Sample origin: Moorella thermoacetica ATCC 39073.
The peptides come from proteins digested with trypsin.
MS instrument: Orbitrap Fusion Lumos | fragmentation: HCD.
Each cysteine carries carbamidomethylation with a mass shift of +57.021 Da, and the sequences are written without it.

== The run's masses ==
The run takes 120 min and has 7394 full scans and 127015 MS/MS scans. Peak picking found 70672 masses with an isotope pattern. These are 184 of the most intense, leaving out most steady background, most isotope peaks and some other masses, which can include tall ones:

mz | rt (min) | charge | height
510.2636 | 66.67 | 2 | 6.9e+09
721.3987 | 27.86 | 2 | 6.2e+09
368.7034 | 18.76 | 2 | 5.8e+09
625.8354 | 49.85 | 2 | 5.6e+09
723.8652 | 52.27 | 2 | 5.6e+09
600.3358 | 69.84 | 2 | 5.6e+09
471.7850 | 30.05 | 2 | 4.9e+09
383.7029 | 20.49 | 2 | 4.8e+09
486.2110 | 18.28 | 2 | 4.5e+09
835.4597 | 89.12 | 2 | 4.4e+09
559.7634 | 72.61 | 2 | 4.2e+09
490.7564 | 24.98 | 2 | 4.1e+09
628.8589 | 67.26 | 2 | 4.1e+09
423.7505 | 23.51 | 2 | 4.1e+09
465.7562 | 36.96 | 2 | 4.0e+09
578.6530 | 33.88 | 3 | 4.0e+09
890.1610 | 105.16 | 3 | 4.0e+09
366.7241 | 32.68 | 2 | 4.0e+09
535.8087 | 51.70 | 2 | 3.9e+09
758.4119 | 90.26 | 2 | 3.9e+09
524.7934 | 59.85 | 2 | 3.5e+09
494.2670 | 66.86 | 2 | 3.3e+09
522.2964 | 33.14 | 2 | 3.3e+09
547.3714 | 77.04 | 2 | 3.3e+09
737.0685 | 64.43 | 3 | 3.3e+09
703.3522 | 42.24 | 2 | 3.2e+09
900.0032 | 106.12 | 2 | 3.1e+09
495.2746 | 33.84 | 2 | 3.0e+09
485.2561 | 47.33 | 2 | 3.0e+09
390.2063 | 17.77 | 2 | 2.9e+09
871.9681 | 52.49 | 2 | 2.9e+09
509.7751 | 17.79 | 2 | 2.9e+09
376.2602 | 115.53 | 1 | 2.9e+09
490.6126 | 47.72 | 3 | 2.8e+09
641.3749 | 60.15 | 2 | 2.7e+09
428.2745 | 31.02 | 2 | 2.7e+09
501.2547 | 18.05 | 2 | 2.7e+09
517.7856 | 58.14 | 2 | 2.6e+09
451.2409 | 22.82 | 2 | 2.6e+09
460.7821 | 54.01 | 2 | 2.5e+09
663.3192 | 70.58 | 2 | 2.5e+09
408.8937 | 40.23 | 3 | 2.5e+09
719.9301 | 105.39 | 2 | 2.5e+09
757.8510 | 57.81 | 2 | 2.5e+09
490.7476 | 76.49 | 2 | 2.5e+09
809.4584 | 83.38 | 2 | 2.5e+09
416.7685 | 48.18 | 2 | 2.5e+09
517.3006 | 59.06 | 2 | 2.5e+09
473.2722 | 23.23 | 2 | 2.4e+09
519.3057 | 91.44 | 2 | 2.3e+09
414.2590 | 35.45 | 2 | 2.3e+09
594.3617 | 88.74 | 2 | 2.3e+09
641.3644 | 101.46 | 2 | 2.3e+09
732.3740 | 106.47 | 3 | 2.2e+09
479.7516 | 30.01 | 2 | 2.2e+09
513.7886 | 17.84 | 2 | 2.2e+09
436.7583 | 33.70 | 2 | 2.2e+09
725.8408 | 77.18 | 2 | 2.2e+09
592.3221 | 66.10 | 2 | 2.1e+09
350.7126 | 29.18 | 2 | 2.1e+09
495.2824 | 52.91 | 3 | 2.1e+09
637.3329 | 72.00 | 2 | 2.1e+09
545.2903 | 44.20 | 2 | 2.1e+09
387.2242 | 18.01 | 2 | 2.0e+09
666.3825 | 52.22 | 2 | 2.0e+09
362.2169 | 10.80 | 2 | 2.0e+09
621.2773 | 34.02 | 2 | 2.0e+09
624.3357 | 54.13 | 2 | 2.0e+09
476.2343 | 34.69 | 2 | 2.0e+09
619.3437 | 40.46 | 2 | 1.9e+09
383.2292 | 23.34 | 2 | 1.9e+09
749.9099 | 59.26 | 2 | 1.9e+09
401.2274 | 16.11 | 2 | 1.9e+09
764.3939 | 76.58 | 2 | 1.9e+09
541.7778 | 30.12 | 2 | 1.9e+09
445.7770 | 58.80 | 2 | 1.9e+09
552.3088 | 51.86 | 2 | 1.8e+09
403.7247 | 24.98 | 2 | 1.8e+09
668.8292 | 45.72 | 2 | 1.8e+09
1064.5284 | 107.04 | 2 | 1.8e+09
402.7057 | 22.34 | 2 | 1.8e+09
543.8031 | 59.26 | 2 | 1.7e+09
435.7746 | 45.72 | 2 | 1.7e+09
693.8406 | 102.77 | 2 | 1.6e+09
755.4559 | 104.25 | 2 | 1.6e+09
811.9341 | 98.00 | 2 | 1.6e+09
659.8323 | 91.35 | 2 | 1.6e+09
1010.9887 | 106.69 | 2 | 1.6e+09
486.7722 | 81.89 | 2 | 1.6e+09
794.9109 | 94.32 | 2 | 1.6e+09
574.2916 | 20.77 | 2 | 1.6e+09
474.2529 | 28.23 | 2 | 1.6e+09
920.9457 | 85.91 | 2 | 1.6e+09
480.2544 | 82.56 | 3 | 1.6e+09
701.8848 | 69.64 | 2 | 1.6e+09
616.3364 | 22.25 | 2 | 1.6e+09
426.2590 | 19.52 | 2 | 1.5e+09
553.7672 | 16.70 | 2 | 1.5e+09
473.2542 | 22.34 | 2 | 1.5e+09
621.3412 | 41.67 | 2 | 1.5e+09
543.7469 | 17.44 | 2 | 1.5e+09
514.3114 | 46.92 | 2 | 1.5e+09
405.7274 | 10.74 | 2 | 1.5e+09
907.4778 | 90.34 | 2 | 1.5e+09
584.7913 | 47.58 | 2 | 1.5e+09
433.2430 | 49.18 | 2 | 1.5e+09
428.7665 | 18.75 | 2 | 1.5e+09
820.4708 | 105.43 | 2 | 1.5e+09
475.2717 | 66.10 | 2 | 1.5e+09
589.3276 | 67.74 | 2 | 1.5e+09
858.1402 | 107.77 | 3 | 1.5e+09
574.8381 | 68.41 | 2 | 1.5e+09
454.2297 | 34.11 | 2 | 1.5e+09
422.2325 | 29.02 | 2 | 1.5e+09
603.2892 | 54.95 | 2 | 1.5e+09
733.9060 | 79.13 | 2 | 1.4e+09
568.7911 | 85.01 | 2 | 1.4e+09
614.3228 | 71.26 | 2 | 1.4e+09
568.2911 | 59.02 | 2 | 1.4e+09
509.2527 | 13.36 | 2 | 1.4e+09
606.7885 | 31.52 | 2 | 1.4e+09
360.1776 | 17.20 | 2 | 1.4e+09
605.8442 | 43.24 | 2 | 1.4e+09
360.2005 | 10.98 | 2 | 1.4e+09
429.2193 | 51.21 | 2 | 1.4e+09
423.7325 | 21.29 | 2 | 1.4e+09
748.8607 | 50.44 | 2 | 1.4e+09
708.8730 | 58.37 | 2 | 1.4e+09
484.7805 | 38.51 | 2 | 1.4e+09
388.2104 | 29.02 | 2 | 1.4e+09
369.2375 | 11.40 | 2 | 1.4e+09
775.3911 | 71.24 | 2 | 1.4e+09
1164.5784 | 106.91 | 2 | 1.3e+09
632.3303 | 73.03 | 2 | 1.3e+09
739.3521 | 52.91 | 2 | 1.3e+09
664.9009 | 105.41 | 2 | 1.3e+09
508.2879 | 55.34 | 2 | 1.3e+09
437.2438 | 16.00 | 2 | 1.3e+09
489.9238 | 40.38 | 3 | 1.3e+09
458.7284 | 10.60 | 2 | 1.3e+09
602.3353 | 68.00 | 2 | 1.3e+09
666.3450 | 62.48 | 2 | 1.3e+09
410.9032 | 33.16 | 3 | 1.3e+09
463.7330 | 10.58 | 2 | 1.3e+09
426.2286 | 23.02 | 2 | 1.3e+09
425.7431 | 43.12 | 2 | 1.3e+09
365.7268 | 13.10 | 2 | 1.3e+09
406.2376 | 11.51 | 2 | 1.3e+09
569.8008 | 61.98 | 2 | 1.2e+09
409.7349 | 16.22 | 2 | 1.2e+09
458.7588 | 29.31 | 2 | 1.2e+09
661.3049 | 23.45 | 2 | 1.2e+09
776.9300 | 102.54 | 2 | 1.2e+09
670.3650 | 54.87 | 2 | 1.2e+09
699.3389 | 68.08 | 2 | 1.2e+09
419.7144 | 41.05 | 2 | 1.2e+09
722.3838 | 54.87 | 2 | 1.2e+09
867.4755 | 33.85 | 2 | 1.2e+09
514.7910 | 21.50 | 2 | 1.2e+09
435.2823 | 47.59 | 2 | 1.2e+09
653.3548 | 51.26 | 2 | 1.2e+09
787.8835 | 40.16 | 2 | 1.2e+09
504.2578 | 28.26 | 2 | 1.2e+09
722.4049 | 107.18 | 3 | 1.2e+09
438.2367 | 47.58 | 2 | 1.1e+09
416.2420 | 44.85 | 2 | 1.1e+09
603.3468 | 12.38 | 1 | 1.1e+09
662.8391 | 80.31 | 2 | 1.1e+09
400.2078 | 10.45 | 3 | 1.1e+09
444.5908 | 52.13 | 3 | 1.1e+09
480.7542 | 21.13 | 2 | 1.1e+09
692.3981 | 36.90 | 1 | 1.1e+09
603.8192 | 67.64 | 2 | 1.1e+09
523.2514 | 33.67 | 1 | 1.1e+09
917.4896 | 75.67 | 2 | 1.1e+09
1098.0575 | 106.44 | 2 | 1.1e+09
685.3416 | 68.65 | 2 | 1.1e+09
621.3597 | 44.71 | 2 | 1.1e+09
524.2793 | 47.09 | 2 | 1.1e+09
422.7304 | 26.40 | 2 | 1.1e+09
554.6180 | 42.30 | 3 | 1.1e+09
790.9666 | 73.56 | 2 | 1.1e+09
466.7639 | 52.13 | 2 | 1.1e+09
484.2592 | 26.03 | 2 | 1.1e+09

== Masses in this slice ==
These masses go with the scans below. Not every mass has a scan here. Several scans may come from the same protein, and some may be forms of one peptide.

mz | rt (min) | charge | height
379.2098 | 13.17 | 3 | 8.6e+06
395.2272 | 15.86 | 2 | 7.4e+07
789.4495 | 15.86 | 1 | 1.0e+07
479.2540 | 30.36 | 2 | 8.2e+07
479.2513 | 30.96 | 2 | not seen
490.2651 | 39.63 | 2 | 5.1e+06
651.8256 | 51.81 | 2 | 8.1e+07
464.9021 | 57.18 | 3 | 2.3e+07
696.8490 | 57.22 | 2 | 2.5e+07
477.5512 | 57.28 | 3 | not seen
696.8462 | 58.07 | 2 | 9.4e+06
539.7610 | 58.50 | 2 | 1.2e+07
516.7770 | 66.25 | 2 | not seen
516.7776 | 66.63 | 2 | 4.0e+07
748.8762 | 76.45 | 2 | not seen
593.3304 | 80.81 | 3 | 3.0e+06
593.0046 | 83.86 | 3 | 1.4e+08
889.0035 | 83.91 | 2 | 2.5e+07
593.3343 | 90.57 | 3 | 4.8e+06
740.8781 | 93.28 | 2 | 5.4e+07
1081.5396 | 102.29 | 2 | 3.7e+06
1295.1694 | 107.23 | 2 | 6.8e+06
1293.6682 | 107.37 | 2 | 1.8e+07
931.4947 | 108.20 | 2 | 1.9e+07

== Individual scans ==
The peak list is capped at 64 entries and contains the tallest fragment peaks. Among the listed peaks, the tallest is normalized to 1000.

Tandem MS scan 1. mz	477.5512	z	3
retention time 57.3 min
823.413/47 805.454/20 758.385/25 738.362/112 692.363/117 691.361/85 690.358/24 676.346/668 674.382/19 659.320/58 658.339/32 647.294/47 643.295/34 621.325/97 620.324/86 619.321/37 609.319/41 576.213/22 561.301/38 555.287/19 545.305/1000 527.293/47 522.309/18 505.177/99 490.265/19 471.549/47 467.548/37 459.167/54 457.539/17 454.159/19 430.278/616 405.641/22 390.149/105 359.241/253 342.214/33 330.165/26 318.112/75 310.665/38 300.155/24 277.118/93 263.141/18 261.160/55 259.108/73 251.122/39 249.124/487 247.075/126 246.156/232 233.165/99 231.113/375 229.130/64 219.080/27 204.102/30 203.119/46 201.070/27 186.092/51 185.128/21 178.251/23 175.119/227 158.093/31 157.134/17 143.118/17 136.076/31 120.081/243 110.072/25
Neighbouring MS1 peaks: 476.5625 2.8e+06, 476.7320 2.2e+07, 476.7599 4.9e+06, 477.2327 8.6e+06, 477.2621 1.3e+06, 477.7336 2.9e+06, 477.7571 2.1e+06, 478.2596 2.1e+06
Putative IDs: unidentified

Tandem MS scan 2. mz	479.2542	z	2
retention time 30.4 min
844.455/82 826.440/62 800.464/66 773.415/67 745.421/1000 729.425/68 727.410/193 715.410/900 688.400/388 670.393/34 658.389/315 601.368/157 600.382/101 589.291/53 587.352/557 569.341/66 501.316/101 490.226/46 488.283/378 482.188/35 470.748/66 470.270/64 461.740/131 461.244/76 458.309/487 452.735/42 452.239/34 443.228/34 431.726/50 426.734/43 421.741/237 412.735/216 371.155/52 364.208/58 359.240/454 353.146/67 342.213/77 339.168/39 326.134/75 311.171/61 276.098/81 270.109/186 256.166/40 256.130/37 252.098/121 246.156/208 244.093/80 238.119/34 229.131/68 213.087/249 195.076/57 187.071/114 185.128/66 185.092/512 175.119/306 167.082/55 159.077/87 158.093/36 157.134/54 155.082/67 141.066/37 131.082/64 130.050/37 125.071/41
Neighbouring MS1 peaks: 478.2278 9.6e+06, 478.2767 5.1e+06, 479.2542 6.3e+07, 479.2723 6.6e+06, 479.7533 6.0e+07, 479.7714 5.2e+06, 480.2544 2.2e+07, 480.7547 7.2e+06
Putative IDs:
#1 DPGTEVLAR, probability 99%
Source protein: Purine phosphorylase, family 2 (Moth_1847, Q2RHE2)
What each peak is:
175.119: y1+
246.156: y2+
359.240: y3+
458.309: y4+
587.352: y5+
688.400: y6+
745.421: y7+
421.741: y8++
213.087: b2+
270.109: b3+
371.155: b4+
158.093: y1-NH3+
229.131: y2-NH3+
342.213: y3-NH3+
569.341: y5-H2O+
670.393: y6-H2O+
727.410: y7-H2O+
364.208: y7-H2O++
412.735: y8-H2O++
195.076: b2-H2O+
252.098: b3-H2O+
353.146: b4-H2O+
482.188: b5-H2O+
185.092: a2+
131.082: internal-GT-CO
141.066: internal-GT-H2O
155.082: internal-PG
157.134: internal-LA-CO
159.077: internal-GT
185.128: internal-LA
238.119: internal-PGT-H2O
256.130: internal-PGT
Another precursor seems to contribute: GGEGGLELAR [z=2] - b3+ 244.093, y4+ 488.283, y5+ 601.368, y6+ 658.389, y7+ 715.410, y8+ 844.455

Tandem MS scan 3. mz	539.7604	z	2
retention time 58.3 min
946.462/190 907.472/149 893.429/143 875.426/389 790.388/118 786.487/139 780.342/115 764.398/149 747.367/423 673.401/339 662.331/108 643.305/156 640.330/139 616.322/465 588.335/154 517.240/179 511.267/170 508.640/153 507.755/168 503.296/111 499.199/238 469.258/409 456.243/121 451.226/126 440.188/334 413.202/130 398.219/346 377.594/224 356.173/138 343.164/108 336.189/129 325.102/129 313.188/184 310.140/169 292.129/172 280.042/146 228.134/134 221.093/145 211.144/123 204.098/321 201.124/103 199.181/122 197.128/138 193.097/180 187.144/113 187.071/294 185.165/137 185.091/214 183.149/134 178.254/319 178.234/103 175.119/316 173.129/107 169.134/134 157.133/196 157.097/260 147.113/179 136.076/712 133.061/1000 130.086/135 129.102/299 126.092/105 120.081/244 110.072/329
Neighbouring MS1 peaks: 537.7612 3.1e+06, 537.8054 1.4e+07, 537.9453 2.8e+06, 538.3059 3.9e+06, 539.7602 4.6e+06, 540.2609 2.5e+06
Putative IDs:
#1 LFHAFMQAN, probability 99%
Source protein: Purine phosphorylase, family 2 (Moth_1847, Q2RHE2)
What each peak is:
133.061: y1+
204.098: y2+
398.219: b3+
469.258: b4+
616.322: b5+
747.367: b6+
875.426: b7+
946.462: b8+
187.071: y2-NH3+
356.173: internal-FHA
110.072: immonium H
120.081: immonium F

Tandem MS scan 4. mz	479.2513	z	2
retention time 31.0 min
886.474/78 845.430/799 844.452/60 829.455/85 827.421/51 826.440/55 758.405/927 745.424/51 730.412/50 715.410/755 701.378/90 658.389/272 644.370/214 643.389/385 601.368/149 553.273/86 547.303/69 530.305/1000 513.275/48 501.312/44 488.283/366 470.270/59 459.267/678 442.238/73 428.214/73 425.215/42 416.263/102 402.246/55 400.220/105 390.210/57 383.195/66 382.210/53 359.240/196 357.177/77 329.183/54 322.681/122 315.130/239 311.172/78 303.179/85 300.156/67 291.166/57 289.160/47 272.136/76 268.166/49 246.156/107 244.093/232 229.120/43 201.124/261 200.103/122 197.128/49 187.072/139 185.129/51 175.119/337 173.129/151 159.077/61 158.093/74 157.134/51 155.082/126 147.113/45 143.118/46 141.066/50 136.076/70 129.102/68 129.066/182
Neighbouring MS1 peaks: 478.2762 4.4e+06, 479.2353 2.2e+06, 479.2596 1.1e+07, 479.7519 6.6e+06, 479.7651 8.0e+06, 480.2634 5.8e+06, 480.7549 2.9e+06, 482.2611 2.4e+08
The same precursor as scan 2. Shared peaks include scan 2's y1+, y2+, y3+ and y7+.
Putative IDs:
#1 DPGTEVLAR, probability 80%
#2 DPGTVELAR, probability 5%
#3 another sequence or form, probability 15%
Source protein: Purine phosphorylase, family 2 (Moth_1847, Q2RHE2), if the peptide is right
What each peak is (best match):
175.119: y1+
246.156: y2+
359.240: y3+
745.424: y7+
158.093: y1-NH3+

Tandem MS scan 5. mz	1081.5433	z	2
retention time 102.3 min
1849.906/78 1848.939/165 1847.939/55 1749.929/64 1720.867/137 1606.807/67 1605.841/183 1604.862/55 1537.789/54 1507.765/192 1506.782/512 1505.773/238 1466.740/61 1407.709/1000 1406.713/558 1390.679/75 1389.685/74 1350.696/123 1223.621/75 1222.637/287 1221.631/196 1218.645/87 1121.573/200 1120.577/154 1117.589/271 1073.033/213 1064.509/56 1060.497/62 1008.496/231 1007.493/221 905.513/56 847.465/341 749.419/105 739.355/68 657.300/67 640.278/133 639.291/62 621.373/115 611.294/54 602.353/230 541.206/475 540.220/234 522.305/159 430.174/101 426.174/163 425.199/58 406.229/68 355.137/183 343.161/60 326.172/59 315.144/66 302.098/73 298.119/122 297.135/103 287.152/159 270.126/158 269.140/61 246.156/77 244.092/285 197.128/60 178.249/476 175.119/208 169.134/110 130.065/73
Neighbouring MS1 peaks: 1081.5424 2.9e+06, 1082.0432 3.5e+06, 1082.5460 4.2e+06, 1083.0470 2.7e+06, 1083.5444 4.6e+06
Putative IDs:
#1 QWGADVVGQTLCPEVYLAR, probability 99%
Source protein: Purine phosphorylase, family 2 (Moth_1847, Q2RHE2)
What each peak is:
175.119: y1+
246.156: y2+
522.305: y4+
621.373: y5+
847.465: y7+
1007.493: y8+
1120.577: y9+
1221.631: y10+
1406.713: y12+
1505.773: y13+
1604.862: y14+
1847.939: y17+
315.144: b2+
657.300: b6+
1389.685: y12-NH3+
1008.496: y18-H2O++
297.135: b2-H2O+
298.119: b2-NH3+
355.137: b3-NH3+
425.199: b4-H2O+
426.174: b4-NH3+
540.220: b5-H2O+
541.206: b5-NH3+
639.291: b6-H2O+
640.278: b6-NH3+
287.152: a2+
1073.033: prec-NH3++
244.092: internal-GAD
326.172: internal-PEV
343.161: internal-GADV
430.174: internal-WGAD
1121.573: y9+ isotope
1222.637: y10+ isotope
1390.679: y12-NH3+ isotope

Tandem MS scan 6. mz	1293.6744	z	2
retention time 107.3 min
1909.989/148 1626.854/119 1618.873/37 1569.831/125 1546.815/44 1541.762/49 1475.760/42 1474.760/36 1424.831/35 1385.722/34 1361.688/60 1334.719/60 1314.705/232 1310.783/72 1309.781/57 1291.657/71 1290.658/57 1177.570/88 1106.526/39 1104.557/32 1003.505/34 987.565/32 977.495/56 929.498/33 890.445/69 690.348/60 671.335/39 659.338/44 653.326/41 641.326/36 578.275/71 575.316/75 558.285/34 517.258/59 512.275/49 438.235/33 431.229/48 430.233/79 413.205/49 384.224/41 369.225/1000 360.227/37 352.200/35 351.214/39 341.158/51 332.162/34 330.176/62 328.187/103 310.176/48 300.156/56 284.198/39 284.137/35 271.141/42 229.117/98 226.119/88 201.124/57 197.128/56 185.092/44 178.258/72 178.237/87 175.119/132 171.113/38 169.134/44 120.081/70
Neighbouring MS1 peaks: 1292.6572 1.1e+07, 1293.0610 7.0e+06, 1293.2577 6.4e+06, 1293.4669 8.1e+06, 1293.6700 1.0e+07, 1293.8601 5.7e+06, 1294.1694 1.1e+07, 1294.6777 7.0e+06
Putative IDs:
#1 EVVFTTPWGPSAPLTLFTTGDPPR, probability 90%
Source protein: Purine phosphorylase, family 2 (Moth_1847, Q2RHE2)
What each peak is:
175.119: y1+
369.225: y3+
890.445: y8+
1003.505: y9+
1104.557: y10+
1314.705: y12+
1385.722: y13+
1569.831: y15+
1626.854: y16+
1909.989: y18+
229.117: b2+
328.187: b3+
351.214: y3-H2O+
352.200: y3-NH3+
310.176: b3-H2O+
558.285: b5-H2O+
659.338: b6-H2O+
201.124: a2+
185.092: internal-PS
284.137: internal-PW
300.156: internal-TTP
120.081: immonium F

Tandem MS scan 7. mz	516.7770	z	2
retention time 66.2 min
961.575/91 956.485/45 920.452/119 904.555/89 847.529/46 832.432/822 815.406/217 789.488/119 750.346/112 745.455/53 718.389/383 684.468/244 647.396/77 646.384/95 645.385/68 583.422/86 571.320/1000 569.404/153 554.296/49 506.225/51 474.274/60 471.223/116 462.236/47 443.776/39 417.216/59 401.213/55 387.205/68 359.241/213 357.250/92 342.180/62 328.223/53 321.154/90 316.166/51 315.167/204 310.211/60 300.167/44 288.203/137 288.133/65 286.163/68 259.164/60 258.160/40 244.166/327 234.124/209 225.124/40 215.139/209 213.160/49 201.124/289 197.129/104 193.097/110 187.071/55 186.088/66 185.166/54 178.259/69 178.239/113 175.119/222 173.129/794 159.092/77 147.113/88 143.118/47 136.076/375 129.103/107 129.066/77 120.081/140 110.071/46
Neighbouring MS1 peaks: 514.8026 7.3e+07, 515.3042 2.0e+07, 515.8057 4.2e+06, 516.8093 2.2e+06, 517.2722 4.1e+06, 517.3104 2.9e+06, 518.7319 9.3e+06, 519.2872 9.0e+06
Putative IDs:
#1 SLNFPDALR, probability 99%
Source protein: Purine phosphorylase, family 2 (Moth_1847, Q2RHE2)
What each peak is:
175.119: y1+
288.203: y2+
359.241: y3+
571.320: y5+
286.163: y5++
718.389: y6+
832.432: y7+
201.124: b2+
315.167: b3+
462.236: b4+
554.296: y5-NH3+
815.406: y7-NH3+
173.129: a2+
187.071: internal-DA
120.081: immonium F

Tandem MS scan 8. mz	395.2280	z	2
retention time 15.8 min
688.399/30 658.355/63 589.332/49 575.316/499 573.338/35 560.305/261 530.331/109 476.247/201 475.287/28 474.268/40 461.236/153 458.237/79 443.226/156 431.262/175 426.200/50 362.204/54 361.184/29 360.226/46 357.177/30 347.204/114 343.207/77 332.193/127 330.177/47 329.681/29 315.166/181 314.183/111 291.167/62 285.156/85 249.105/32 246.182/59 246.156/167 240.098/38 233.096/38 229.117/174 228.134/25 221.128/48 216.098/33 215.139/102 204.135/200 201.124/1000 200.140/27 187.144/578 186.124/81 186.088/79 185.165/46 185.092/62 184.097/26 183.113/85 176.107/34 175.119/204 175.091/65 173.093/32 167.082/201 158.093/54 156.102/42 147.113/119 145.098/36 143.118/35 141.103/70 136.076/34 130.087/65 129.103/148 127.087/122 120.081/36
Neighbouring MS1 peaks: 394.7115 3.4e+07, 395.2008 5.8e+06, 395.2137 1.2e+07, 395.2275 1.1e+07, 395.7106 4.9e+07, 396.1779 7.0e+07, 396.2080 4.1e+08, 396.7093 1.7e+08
Putative IDs:
#1 TLVETAR, probability 98%
Source protein: Purine phosphorylase, family 2 (Moth_1847, Q2RHE2)
What each peak is:
175.119: y1+
246.156: y2+
347.204: y3+
476.247: y4+
575.316: y5+
688.399: y6+
215.139: b2+
158.093: y1-NH3+
330.177: y3-NH3+
458.237: y4-H2O+
187.144: a2+

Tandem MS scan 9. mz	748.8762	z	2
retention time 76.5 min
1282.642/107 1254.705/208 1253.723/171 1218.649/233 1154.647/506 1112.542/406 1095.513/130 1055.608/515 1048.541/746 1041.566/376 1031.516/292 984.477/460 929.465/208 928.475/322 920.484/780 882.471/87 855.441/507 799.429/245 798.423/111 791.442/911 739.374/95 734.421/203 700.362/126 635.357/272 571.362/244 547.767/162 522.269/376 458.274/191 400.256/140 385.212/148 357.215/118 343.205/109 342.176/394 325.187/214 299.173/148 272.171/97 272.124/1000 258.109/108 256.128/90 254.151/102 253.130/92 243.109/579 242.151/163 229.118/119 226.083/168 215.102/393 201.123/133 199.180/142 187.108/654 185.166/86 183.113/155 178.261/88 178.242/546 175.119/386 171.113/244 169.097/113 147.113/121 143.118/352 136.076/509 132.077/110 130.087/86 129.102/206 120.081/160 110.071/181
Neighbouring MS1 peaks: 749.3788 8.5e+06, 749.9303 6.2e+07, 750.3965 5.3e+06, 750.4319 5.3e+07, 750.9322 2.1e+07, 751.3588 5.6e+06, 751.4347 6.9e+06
Putative IDs:
#1 DVGLQEGYLSIM(ox)R, probability 99%
Source protein: Purine phosphorylase, family 2 (Moth_1847, Q2RHE2)
What each peak is:
175.119: y1+
522.269: y4+
635.357: y5+
798.423: y6+
855.441: y7+
984.477: y8+
1112.542: y9+
1282.642: y11+
215.102: b2+
272.124: b3+
385.212: b4+
458.274: y4-CH4SO+
734.421: y6-CH4SO+
791.442: y7-CH4SO+
920.484: y8-CH4SO+
1048.541: y9-CH4SO+
1095.513: y9-NH3+
547.767: y9-H2O++
1218.649: y11-CH4SO+
187.108: a2+
357.215: a4+
299.173: internal-GLQ
136.076: immonium Y
Another precursor seems to contribute: NQVLLEVEVEAPR [z=2] - b2+ 243.109, y2+ 272.171, b3+ 342.176, y6+ 700.362, y7+ 799.429, y8+ 928.475, y9+ 1041.566, y10+ 1154.647

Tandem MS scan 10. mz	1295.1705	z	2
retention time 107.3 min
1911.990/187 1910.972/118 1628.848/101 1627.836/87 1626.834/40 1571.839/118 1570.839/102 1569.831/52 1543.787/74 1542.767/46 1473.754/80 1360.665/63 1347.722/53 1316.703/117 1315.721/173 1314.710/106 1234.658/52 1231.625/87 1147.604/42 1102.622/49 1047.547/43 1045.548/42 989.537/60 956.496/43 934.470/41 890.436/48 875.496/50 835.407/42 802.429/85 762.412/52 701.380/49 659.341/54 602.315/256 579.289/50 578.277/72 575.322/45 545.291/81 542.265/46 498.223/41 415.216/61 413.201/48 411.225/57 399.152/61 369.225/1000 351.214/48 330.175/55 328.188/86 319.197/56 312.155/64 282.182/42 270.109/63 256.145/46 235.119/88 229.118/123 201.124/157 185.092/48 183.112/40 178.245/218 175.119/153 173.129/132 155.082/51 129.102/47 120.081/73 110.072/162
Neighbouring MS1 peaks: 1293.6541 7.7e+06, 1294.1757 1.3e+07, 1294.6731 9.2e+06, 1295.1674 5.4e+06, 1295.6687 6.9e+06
Putative IDs:
#1 EVVFTTPWGPSAPLTLFTTGDPPR at M+3, probability 90%
Source protein: Purine phosphorylase, family 2 (Moth_1847, Q2RHE2)
What each peak is:
175.119: y1+
369.225: y3+
890.436: y8+
1314.710: y12+
1569.831: y15+
1626.834: y16+
229.118: b2+
328.188: b3+
351.214: y3-H2O+
1047.547: y20-H2O++
659.341: b6-H2O+
201.124: a2+
270.109: internal-GDP
282.182: internal-APL
120.081: immonium F
1315.721: y12+ isotope
1570.839: y15+ isotope
1571.839: y15+ 2nd isotope
1627.836: y16+ isotope
1628.848: y16+ 2nd isotope

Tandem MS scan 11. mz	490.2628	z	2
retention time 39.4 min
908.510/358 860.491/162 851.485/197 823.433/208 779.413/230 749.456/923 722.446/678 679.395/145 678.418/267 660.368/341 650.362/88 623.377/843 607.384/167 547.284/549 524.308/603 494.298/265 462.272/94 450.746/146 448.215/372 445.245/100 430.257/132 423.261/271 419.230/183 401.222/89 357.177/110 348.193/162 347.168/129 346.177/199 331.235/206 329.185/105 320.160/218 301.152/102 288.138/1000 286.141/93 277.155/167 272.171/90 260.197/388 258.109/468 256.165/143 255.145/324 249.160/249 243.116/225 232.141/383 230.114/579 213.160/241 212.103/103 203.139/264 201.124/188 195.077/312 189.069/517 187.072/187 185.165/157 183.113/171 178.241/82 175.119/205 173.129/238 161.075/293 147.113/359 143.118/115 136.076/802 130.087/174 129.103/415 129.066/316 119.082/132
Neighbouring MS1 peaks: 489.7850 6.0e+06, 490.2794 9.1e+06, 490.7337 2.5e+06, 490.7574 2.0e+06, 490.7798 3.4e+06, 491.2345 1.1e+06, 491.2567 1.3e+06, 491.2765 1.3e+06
Putative IDs:
#1 GVYLVTDGR, probability 99%
Source protein: Purine phosphorylase, family 2 (Moth_1847, Q2RHE2)
What each peak is:
175.119: y1+
232.141: y2+
347.168: y3+
448.215: y4+
547.284: y5+
660.368: y6+
823.433: y7+
320.160: b3+
129.103: a2+
136.076: immonium Y
Another precursor seems to contribute: AGEVVTYLK [z=2] - b2+ 129.066, y1+ 147.113, b3+ 258.109, y2+ 260.197, b4+ 357.177, y3+ 423.261, y4+ 524.308, y5+ 623.377, y6+ 722.446, y7+ 851.485, y8+ 908.510

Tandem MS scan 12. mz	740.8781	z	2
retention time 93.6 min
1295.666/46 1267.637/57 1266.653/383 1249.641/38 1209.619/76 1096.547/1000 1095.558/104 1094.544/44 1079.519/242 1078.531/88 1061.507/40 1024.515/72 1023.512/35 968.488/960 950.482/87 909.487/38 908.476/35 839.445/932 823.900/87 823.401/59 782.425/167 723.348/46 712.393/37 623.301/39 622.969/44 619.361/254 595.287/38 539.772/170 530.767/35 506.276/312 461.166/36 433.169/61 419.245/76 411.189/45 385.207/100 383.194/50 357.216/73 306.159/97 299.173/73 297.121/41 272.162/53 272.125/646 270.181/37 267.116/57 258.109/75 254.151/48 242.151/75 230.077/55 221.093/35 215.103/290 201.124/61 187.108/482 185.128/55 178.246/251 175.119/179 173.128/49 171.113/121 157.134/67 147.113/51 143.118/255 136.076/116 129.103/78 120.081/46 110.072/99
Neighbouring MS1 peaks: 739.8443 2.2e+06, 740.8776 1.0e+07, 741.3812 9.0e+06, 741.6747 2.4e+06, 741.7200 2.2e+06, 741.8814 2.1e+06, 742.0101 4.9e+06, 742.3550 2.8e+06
Relative to scan 9, the neutral mass is about 16.00 Da lighter. Shared peaks include scan 9's b2+, b3+, b4+ and y1+. Moved by the same mass: that scan's y4+ to 506.276, y5+ to 619.361, y6+ to 782.425, y7+ to 839.445, y8+ to 968.488.
Putative IDs:
#1 DVGLQEGYLSIMR, probability 99%
Source protein: Purine phosphorylase, family 2 (Moth_1847, Q2RHE2)
What each peak is:
175.119: y1+
306.159: y2+
419.245: y3+
506.276: y4+
619.361: y5+
782.425: y6+
839.445: y7+
968.488: y8+
1096.547: y9+
1266.653: y11+
215.103: b2+
272.125: b3+
385.207: b4+
950.482: y8-H2O+
1078.531: y9-H2O+
1079.519: y9-NH3+
539.772: y9-H2O++
187.108: a2+
357.216: a4+
143.118: internal-GL-CO
171.113: internal-GL
173.128: internal-LS-CO
201.124: internal-LS
221.093: internal-GY
242.151: internal-LQ
258.109: internal-QE
270.181: internal-VGL
299.173: internal-GLQ
136.076: immonium Y

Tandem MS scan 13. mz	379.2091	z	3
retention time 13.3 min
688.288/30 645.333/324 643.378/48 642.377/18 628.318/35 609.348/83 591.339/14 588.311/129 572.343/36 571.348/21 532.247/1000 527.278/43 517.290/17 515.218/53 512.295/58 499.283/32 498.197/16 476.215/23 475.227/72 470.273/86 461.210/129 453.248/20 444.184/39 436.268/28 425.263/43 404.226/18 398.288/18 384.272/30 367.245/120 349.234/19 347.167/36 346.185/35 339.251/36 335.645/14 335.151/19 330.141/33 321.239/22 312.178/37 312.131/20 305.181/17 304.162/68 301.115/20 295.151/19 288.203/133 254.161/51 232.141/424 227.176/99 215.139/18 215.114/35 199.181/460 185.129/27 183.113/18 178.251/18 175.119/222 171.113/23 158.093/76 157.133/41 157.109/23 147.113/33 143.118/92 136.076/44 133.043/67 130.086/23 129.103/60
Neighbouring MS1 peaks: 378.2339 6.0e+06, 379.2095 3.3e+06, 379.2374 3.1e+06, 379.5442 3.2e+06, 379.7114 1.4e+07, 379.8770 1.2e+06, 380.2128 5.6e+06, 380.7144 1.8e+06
Putative IDs:
#1 RPICPSLHR, probability 99%
Source protein: Purine phosphorylase, family 2 (Moth_1847, Q2RHE2)
What each peak is:
175.119: y1+
312.178: y2+
425.263: y3+
512.295: y4+
609.348: y5+
305.181: y5++
254.161: b2+
367.245: b3+
527.278: b4+
157.109: y1-H2O+
158.093: y1-NH3+
295.151: y2-NH3+
591.339: y5-H2O+
349.234: b3-H2O+
339.251: a3+
499.283: a4+
133.043: immonium C(cam)
Another precursor seems to contribute: LLANDGR [z=2] - b2+ 227.176, y2+ 232.141, y3+ 347.167, y4+ 461.210, y5+ 532.247, y6+ 645.333

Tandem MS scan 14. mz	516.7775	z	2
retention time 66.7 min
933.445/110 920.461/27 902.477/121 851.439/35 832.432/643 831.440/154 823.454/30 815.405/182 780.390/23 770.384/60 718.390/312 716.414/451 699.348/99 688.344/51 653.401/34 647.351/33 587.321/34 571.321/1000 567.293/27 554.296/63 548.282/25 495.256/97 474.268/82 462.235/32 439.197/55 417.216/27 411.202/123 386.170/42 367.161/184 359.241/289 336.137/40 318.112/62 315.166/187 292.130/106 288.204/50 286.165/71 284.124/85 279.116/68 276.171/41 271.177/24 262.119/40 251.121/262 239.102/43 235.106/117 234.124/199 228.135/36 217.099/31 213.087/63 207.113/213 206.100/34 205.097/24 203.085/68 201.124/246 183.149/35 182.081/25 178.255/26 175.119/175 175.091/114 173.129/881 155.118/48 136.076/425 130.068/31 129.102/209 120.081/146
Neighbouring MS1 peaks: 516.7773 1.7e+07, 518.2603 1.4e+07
Same precursor as scan 7 and at about the same time. The peaks in common include that scan's b4+, y1+, y2+, y3+, y5+, y5++, y6+ and y7+.
Putative IDs:
#1 SLNFPDALR, probability 99%
Source protein: Purine phosphorylase, family 2 (Moth_1847, Q2RHE2)
What each peak is:
175.119: y1+
288.204: y2+
359.241: y3+
474.268: y4+
571.321: y5+
286.165: y5++
718.390: y6+
832.432: y7+
201.124: b2+
315.166: b3+
462.235: b4+
271.177: y2-NH3+
554.296: y5-NH3+
815.405: y7-NH3+
173.129: a2+
213.087: internal-PD
228.135: internal-LN
234.124: internal-NF-CO
262.119: internal-NF
284.124: internal-PDA
120.081: immonium F

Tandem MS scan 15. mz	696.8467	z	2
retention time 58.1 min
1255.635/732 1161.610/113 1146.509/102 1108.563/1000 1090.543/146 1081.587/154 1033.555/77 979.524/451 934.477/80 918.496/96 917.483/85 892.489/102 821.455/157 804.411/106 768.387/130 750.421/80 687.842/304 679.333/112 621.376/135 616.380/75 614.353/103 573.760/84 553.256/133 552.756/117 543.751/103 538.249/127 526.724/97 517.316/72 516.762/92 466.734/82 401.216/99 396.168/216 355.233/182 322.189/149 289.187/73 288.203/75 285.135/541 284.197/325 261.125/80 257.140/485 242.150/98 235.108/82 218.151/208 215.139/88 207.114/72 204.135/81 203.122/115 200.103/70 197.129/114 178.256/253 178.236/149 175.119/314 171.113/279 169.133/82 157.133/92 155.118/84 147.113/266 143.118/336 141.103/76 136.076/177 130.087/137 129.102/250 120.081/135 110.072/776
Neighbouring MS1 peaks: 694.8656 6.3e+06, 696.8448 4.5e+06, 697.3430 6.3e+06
Putative IDs:
#1 HFESAAEVSLFR, probability 99%
Source protein: Purine phosphorylase, family 2 (Moth_1847, Q2RHE2)
What each peak is:
175.119: y1+
322.189: y2+
621.376: y5+
750.421: y6+
821.455: y7+
892.489: y8+
979.524: y9+
1108.563: y10+
1255.635: y11+
285.135: b2+
1090.543: y10-H2O+
396.168: b3-H2O+
257.140: a2+
687.842: prec-H2O++
110.072: immonium H
120.081: immonium F

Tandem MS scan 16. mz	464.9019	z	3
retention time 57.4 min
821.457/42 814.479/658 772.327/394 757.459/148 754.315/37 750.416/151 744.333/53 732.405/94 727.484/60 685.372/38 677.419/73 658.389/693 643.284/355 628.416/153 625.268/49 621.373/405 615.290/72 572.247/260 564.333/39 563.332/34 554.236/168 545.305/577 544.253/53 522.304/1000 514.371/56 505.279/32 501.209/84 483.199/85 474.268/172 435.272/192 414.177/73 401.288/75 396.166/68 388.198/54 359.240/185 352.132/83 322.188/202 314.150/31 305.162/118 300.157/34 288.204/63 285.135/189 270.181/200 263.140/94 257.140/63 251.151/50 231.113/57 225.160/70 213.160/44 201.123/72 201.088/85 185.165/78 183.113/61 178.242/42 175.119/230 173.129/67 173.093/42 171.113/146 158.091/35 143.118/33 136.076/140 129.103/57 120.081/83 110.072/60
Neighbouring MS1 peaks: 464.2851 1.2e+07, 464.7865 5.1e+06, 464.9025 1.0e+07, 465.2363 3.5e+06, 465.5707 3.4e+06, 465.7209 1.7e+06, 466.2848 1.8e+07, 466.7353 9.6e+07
Same neutral mass as scan 15, at another charge. Recurring here: scan 15's b2+, y1+, y2+, y5+, y6+ and y7+.
Putative IDs:
#1 HFESAAEVSLFR, probability 99%
Source protein: Purine phosphorylase, family 2 (Moth_1847, Q2RHE2)
What each peak is:
175.119: y1+
322.188: y2+
435.272: y3+
522.304: y4+
621.373: y5+
750.416: y6+
821.457: y7+
285.135: b2+
414.177: b3+
501.209: b4+
572.247: b5+
643.284: b6+
772.327: b7+
158.091: y1-NH3+
305.162: y2-NH3+
505.279: y4-NH3+
732.405: y6-H2O+
396.166: b3-H2O+
483.199: b4-H2O+
554.236: b5-H2O+
625.268: b6-H2O+
754.315: b7-H2O+
257.140: a2+
544.253: a5+
615.290: a6+
744.333: a7+
173.093: internal-AE-CO
173.129: internal-SL-CO
183.113: internal-SL-H2O
201.088: internal-AE
201.123: internal-SL
300.157: internal-AEV
110.072: immonium H
120.081: immonium F
Another precursor seems to contribute: IGVLADIAR [z=2] - b2+ 171.113, b3+ 270.181, y3+ 359.240, y4+ 474.268, y5+ 545.305, y6+ 658.389, y7+ 757.459, y8+ 814.479

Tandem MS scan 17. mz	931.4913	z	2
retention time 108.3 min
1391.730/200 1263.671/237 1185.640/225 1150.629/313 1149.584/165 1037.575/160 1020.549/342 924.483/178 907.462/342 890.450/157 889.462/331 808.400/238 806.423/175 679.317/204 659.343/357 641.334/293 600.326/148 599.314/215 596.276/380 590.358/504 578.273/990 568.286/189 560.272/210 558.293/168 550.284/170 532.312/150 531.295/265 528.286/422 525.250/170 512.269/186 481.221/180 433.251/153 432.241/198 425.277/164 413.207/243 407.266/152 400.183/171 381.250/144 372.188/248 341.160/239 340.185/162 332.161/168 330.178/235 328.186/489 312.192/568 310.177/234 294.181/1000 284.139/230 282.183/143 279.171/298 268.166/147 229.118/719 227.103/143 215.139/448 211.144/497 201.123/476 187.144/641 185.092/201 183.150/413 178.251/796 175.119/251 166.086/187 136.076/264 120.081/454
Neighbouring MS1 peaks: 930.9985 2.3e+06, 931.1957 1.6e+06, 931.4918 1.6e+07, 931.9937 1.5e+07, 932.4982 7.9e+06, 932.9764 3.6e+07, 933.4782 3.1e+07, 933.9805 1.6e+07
Compared with scan 6, this peptide measures about 724.37 Da lighter. Shared peaks include that scan's b2+ and b3+. Shifted by that mass: scan 6's y18+ to 1185.640 (y11+ here).
Putative IDs:
#1 EVVFTTPWGPSAPLTLF, probability 90%
Source protein: Purine phosphorylase, family 2 (Moth_1847, Q2RHE2)
What each peak is:
166.086: y1+
279.171: y2+
590.358: y5+
1185.640: y11+
229.118: b2+
328.186: b3+
310.177: b3-H2O+
558.293: b5-H2O+
659.343: b6-H2O+
201.123: a2+
282.183: internal-APL
294.181: internal-PLT-H2O
312.192: internal-PLT
341.160: internal-PWG
425.277: internal-PLTL
525.250: internal-PWGPS
120.081: immonium F

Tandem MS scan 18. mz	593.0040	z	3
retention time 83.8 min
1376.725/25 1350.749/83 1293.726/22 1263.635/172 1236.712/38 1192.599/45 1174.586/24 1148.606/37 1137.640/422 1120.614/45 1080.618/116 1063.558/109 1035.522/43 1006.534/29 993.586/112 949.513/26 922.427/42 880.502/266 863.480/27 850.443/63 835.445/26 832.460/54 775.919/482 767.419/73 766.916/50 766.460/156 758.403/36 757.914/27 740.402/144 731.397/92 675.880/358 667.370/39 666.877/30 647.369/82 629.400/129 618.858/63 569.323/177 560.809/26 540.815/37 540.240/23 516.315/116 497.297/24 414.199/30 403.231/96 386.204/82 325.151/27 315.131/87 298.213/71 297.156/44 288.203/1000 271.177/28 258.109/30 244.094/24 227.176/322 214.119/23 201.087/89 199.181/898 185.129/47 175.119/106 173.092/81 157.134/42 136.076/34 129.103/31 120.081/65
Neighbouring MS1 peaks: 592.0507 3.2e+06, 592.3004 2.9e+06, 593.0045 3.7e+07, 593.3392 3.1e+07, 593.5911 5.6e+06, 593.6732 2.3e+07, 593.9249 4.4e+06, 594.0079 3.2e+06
Putative IDs:
#1 IIAEGGVGSINHLLDLR, probability 99%
Source protein: Purine phosphorylase, family 2 (Moth_1847, Q2RHE2)
What each peak is:
175.119: y1+
288.203: y2+
403.231: y3+
516.315: y4+
629.400: y5+
766.460: y6+
880.502: y7+
993.586: y8+
497.297: y8++
1080.618: y9+
540.815: y9++
1137.640: y10+
569.323: y10++
1236.712: y11+
618.858: y11++
1293.726: y12+
647.369: y12++
1350.749: y13+
675.880: y13++
740.402: y14++
775.919: y15++
832.460: y16++
227.176: b2+
298.213: b3+
1148.606: b12+
271.177: y2-NH3+
386.204: y3-NH3+
863.480: y7-NH3+
1120.614: y10-NH3+
560.809: y10-NH3++
666.877: y13-H2O++
667.370: y13-NH3++
731.397: y14-H2O++
766.916: y15-H2O++
199.181: a2+
157.134: internal-IA-CO
173.092: internal-AE-CO
185.129: internal-IA
201.087: internal-AE
214.119: internal-GGV
244.094: internal-EGG
258.109: internal-AEG
315.131: internal-AEGG
767.419: y15-H2O++ isotope

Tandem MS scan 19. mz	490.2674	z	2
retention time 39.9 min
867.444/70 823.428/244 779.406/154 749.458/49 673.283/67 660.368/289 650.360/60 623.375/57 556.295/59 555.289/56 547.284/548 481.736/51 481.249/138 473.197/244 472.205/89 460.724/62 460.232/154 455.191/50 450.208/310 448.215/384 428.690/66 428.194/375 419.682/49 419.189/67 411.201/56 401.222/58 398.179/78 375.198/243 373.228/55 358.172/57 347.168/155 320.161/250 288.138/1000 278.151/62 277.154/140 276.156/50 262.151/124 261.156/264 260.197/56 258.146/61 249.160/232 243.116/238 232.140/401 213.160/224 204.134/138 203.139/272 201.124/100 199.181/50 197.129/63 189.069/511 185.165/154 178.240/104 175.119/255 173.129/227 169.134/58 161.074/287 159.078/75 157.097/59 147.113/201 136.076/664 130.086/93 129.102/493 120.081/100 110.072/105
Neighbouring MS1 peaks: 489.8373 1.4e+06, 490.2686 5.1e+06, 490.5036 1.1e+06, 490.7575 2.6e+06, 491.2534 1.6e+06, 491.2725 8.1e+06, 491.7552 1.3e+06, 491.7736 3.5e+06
The same precursor as scan 11 and at about the same time. Shared peaks include that scan's b3+, y1+, y2+, y3+, y4+, y5+, y6+ and y7+.
Putative IDs:
#1 GVYLVTDGR, probability 90%
Source protein: Purine phosphorylase, family 2 (Moth_1847, Q2RHE2)
What each peak is:
175.119: y1+
232.140: y2+
347.168: y3+
448.215: y4+
547.284: y5+
660.368: y6+
823.428: y7+
157.097: b2+
320.161: b3+
129.102: a2+
136.076: immonium Y

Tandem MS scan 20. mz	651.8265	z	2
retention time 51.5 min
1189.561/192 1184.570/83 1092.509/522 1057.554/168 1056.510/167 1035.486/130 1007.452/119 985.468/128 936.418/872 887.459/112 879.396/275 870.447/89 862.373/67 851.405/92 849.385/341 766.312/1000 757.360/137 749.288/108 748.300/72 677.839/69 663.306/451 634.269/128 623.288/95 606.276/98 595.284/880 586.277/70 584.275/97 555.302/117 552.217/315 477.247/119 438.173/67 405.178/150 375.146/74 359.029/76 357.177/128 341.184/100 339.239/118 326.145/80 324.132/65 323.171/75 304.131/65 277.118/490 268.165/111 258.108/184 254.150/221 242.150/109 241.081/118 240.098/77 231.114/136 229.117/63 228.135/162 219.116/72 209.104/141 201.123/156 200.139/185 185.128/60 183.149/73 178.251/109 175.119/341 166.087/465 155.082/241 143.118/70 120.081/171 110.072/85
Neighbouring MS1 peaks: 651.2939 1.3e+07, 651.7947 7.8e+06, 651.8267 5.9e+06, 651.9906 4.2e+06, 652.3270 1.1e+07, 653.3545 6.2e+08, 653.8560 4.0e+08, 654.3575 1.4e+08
Putative IDs:
#1 IPGVSWGESSQR, probability 99%
Source protein: Purine phosphorylase, family 2 (Moth_1847, Q2RHE2)
What each peak is:
175.119: y1+
477.247: y4+
663.306: y6+
849.385: y7+
936.418: y8+
1035.486: y9+
1092.509: y10+
1189.561: y11+
595.284: y11++
268.165: b3+
586.277: y11-H2O++
183.149: a2+
254.150: internal-PGV
341.184: internal-PGVS
Another precursor seems to contribute: DGGGQAIAVQADISDHTAAR [z=3] - y5+ 555.302, y7+ 757.360, y8+ 870.447, y9+ 985.468, y10+ 1056.510, y11+ 1184.570

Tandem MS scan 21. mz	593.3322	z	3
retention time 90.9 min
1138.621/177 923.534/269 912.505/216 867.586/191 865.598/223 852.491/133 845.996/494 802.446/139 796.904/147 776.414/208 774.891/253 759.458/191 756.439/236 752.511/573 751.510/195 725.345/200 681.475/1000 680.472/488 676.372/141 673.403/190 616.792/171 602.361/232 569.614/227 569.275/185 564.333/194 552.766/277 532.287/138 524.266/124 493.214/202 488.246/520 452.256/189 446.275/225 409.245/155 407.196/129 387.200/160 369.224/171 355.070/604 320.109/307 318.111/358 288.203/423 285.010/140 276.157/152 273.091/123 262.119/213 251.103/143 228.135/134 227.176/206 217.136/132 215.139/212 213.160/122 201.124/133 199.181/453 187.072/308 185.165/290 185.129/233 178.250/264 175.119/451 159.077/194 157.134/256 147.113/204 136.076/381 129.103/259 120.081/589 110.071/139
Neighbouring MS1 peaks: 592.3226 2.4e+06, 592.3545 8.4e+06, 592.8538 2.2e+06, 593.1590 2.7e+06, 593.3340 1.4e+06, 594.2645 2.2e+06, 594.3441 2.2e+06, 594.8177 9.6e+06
Putative IDs:
#1 IIAEGGVGSIN(deam)HLLDLR, probability 45%
#2 another sequence or form, probability 55%
Source protein: Purine phosphorylase, family 2 (Moth_1847, Q2RHE2), if the peptide is right
What each peak is:
175.119: y1+
288.203: y2+
1138.621: y10+
676.372: y13++
776.414: y15++
227.176: b2+
802.446: b16++
409.245: b4-H2O+
199.181: a2+
110.071: immonium H

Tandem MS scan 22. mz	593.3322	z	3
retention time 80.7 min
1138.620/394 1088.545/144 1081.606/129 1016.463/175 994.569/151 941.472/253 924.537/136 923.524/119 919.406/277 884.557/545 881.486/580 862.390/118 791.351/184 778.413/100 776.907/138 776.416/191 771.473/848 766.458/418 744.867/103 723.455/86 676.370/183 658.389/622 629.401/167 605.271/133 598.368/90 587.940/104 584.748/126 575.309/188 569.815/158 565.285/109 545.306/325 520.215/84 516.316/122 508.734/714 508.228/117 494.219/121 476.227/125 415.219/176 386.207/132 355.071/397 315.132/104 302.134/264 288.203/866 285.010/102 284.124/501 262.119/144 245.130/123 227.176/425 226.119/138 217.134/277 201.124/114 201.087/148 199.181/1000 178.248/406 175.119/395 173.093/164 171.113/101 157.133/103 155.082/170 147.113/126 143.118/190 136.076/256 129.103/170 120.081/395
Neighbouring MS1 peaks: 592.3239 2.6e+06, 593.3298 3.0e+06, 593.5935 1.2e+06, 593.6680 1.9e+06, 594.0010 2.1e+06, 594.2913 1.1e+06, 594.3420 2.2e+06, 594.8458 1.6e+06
Relative to scan 18, the neutral mass is about 0.98 Da heavier. Recurring here: scan 18's b2+, y1+, y2+, y4+, y5+ and y6+. Moved by the same mass, divided by the ion's charge: that scan's y7+ to 881.486, y8+ to 994.569, y9+ to 1081.606, y10+ to 1138.620, y10++ to 569.815.
Putative IDs:
#1 IIAEGGVGSIN(deam)HLLDLR, probability 99%
Source protein: Purine phosphorylase, family 2 (Moth_1847, Q2RHE2)
What each peak is:
175.119: y1+
288.203: y2+
516.316: y4+
629.401: y5+
766.458: y6+
881.486: y7+
994.569: y8+
1081.606: y9+
1138.620: y10+
569.815: y10++
676.370: y13++
776.416: y15++
227.176: b2+
386.207: y3-NH3+
199.181: a2+
315.132: internal-AEGG

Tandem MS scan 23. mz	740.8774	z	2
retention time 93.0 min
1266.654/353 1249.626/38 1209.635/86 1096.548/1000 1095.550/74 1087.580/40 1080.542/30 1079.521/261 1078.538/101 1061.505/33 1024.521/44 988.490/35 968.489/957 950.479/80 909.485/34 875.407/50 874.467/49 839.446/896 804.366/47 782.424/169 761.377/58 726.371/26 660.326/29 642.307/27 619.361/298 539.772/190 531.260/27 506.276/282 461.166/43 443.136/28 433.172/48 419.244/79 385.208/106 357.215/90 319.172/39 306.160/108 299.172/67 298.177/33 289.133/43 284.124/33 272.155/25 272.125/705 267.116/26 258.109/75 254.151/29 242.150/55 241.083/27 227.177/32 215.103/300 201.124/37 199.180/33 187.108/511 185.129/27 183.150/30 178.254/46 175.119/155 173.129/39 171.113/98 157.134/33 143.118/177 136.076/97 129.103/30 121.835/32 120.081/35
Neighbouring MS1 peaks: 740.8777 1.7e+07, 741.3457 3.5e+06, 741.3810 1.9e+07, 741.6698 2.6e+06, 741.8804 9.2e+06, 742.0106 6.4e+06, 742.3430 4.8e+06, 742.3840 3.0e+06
The same precursor as scan 12. Recurring here: that scan's y3+, y4+, y5+, y6+, y7+, y8+, y9+ and y11+.
Putative IDs:
#1 DVGLQEGYLSIMR, probability 99%
Source protein: Purine phosphorylase, family 2 (Moth_1847, Q2RHE2)
What each peak is:
175.119: y1+
306.160: y2+
419.244: y3+
506.276: y4+
619.361: y5+
782.424: y6+
839.446: y7+
968.489: y8+
1096.548: y9+
1209.635: y10+
1266.654: y11+
215.103: b2+
272.125: b3+
385.208: b4+
642.307: b6+
289.133: y2-NH3+
950.479: y8-H2O+
1078.538: y9-H2O+
1079.521: y9-NH3+
539.772: y9-H2O++
1249.626: y11-NH3+
187.108: a2+
357.215: a4+
143.118: internal-GL-CO
171.113: internal-GL
173.129: internal-LS-CO
201.124: internal-LS
242.150: internal-LQ
258.109: internal-QE
299.172: internal-GLQ
136.076: immonium Y

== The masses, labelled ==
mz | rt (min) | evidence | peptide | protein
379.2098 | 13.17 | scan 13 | RPICPSLHR | Purine phosphorylase, family 2 (Q2RHE2)
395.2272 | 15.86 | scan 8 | TLVETAR | Purine phosphorylase, family 2 (Q2RHE2)
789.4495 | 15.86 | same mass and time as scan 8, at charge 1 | TLVETAR | Purine phosphorylase, family 2 (Q2RHE2)
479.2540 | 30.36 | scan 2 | DPGTEVLAR | Purine phosphorylase, family 2 (Q2RHE2)
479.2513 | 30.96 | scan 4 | DPGTEVLAR (uncertain) | Purine phosphorylase, family 2 (Q2RHE2), if the peptide is right
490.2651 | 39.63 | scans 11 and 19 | GVYLVTDGR | Purine phosphorylase, family 2 (Q2RHE2)
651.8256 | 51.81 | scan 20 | IPGVSWGESSQR | Purine phosphorylase, family 2 (Q2RHE2)
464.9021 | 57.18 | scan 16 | HFESAAEVSLFR | Purine phosphorylase, family 2 (Q2RHE2)
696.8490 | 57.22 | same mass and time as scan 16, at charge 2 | HFESAAEVSLFR | Purine phosphorylase, family 2 (Q2RHE2)
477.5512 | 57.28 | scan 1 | unknown | -
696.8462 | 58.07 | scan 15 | HFESAAEVSLFR | Purine phosphorylase, family 2 (Q2RHE2)
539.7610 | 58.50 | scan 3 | LFHAFMQAN | Purine phosphorylase, family 2 (Q2RHE2)
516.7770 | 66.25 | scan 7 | SLNFPDALR | Purine phosphorylase, family 2 (Q2RHE2)
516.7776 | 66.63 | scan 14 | SLNFPDALR | Purine phosphorylase, family 2 (Q2RHE2)
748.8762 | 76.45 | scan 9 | DVGLQEGYLSIM(ox)R | Purine phosphorylase, family 2 (Q2RHE2)
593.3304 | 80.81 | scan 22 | IIAEGGVGSIN(deam)HLLDLR | Purine phosphorylase, family 2 (Q2RHE2)
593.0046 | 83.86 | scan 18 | IIAEGGVGSINHLLDLR | Purine phosphorylase, family 2 (Q2RHE2)
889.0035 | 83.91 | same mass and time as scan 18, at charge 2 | IIAEGGVGSINHLLDLR | Purine phosphorylase, family 2 (Q2RHE2)
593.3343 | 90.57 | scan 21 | IIAEGGVGSIN(deam)HLLDLR (only a guess) | Purine phosphorylase, family 2 (Q2RHE2), if the peptide is right
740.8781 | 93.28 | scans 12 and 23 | DVGLQEGYLSIMR | Purine phosphorylase, family 2 (Q2RHE2)
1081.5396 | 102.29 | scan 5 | QWGADVVGQTLCPEVYLAR | Purine phosphorylase, family 2 (Q2RHE2)
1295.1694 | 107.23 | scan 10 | EVVFTTPWGPSAPLTLFTTGDPPR at M+3 | Purine phosphorylase, family 2 (Q2RHE2)
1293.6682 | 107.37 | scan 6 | EVVFTTPWGPSAPLTLFTTGDPPR | Purine phosphorylase, family 2 (Q2RHE2)
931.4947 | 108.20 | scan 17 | EVVFTTPWGPSAPLTLF | Purine phosphorylase, family 2 (Q2RHE2)

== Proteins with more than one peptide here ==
- Scans 2, 3, 5, 6, 7, 8, 9, 10, 11, 12, 13, 14, 15, 16, 17, 18, 19, 20, 22 and 23: 13 peptides of Purine phosphorylase, family 2 (Moth_1847, Q2RHE2). These scans cover residues 20-61, 72-92, 96-112, 128-156 and 167-206 of its 283 residues. Scans 4 and 21 may belong here too.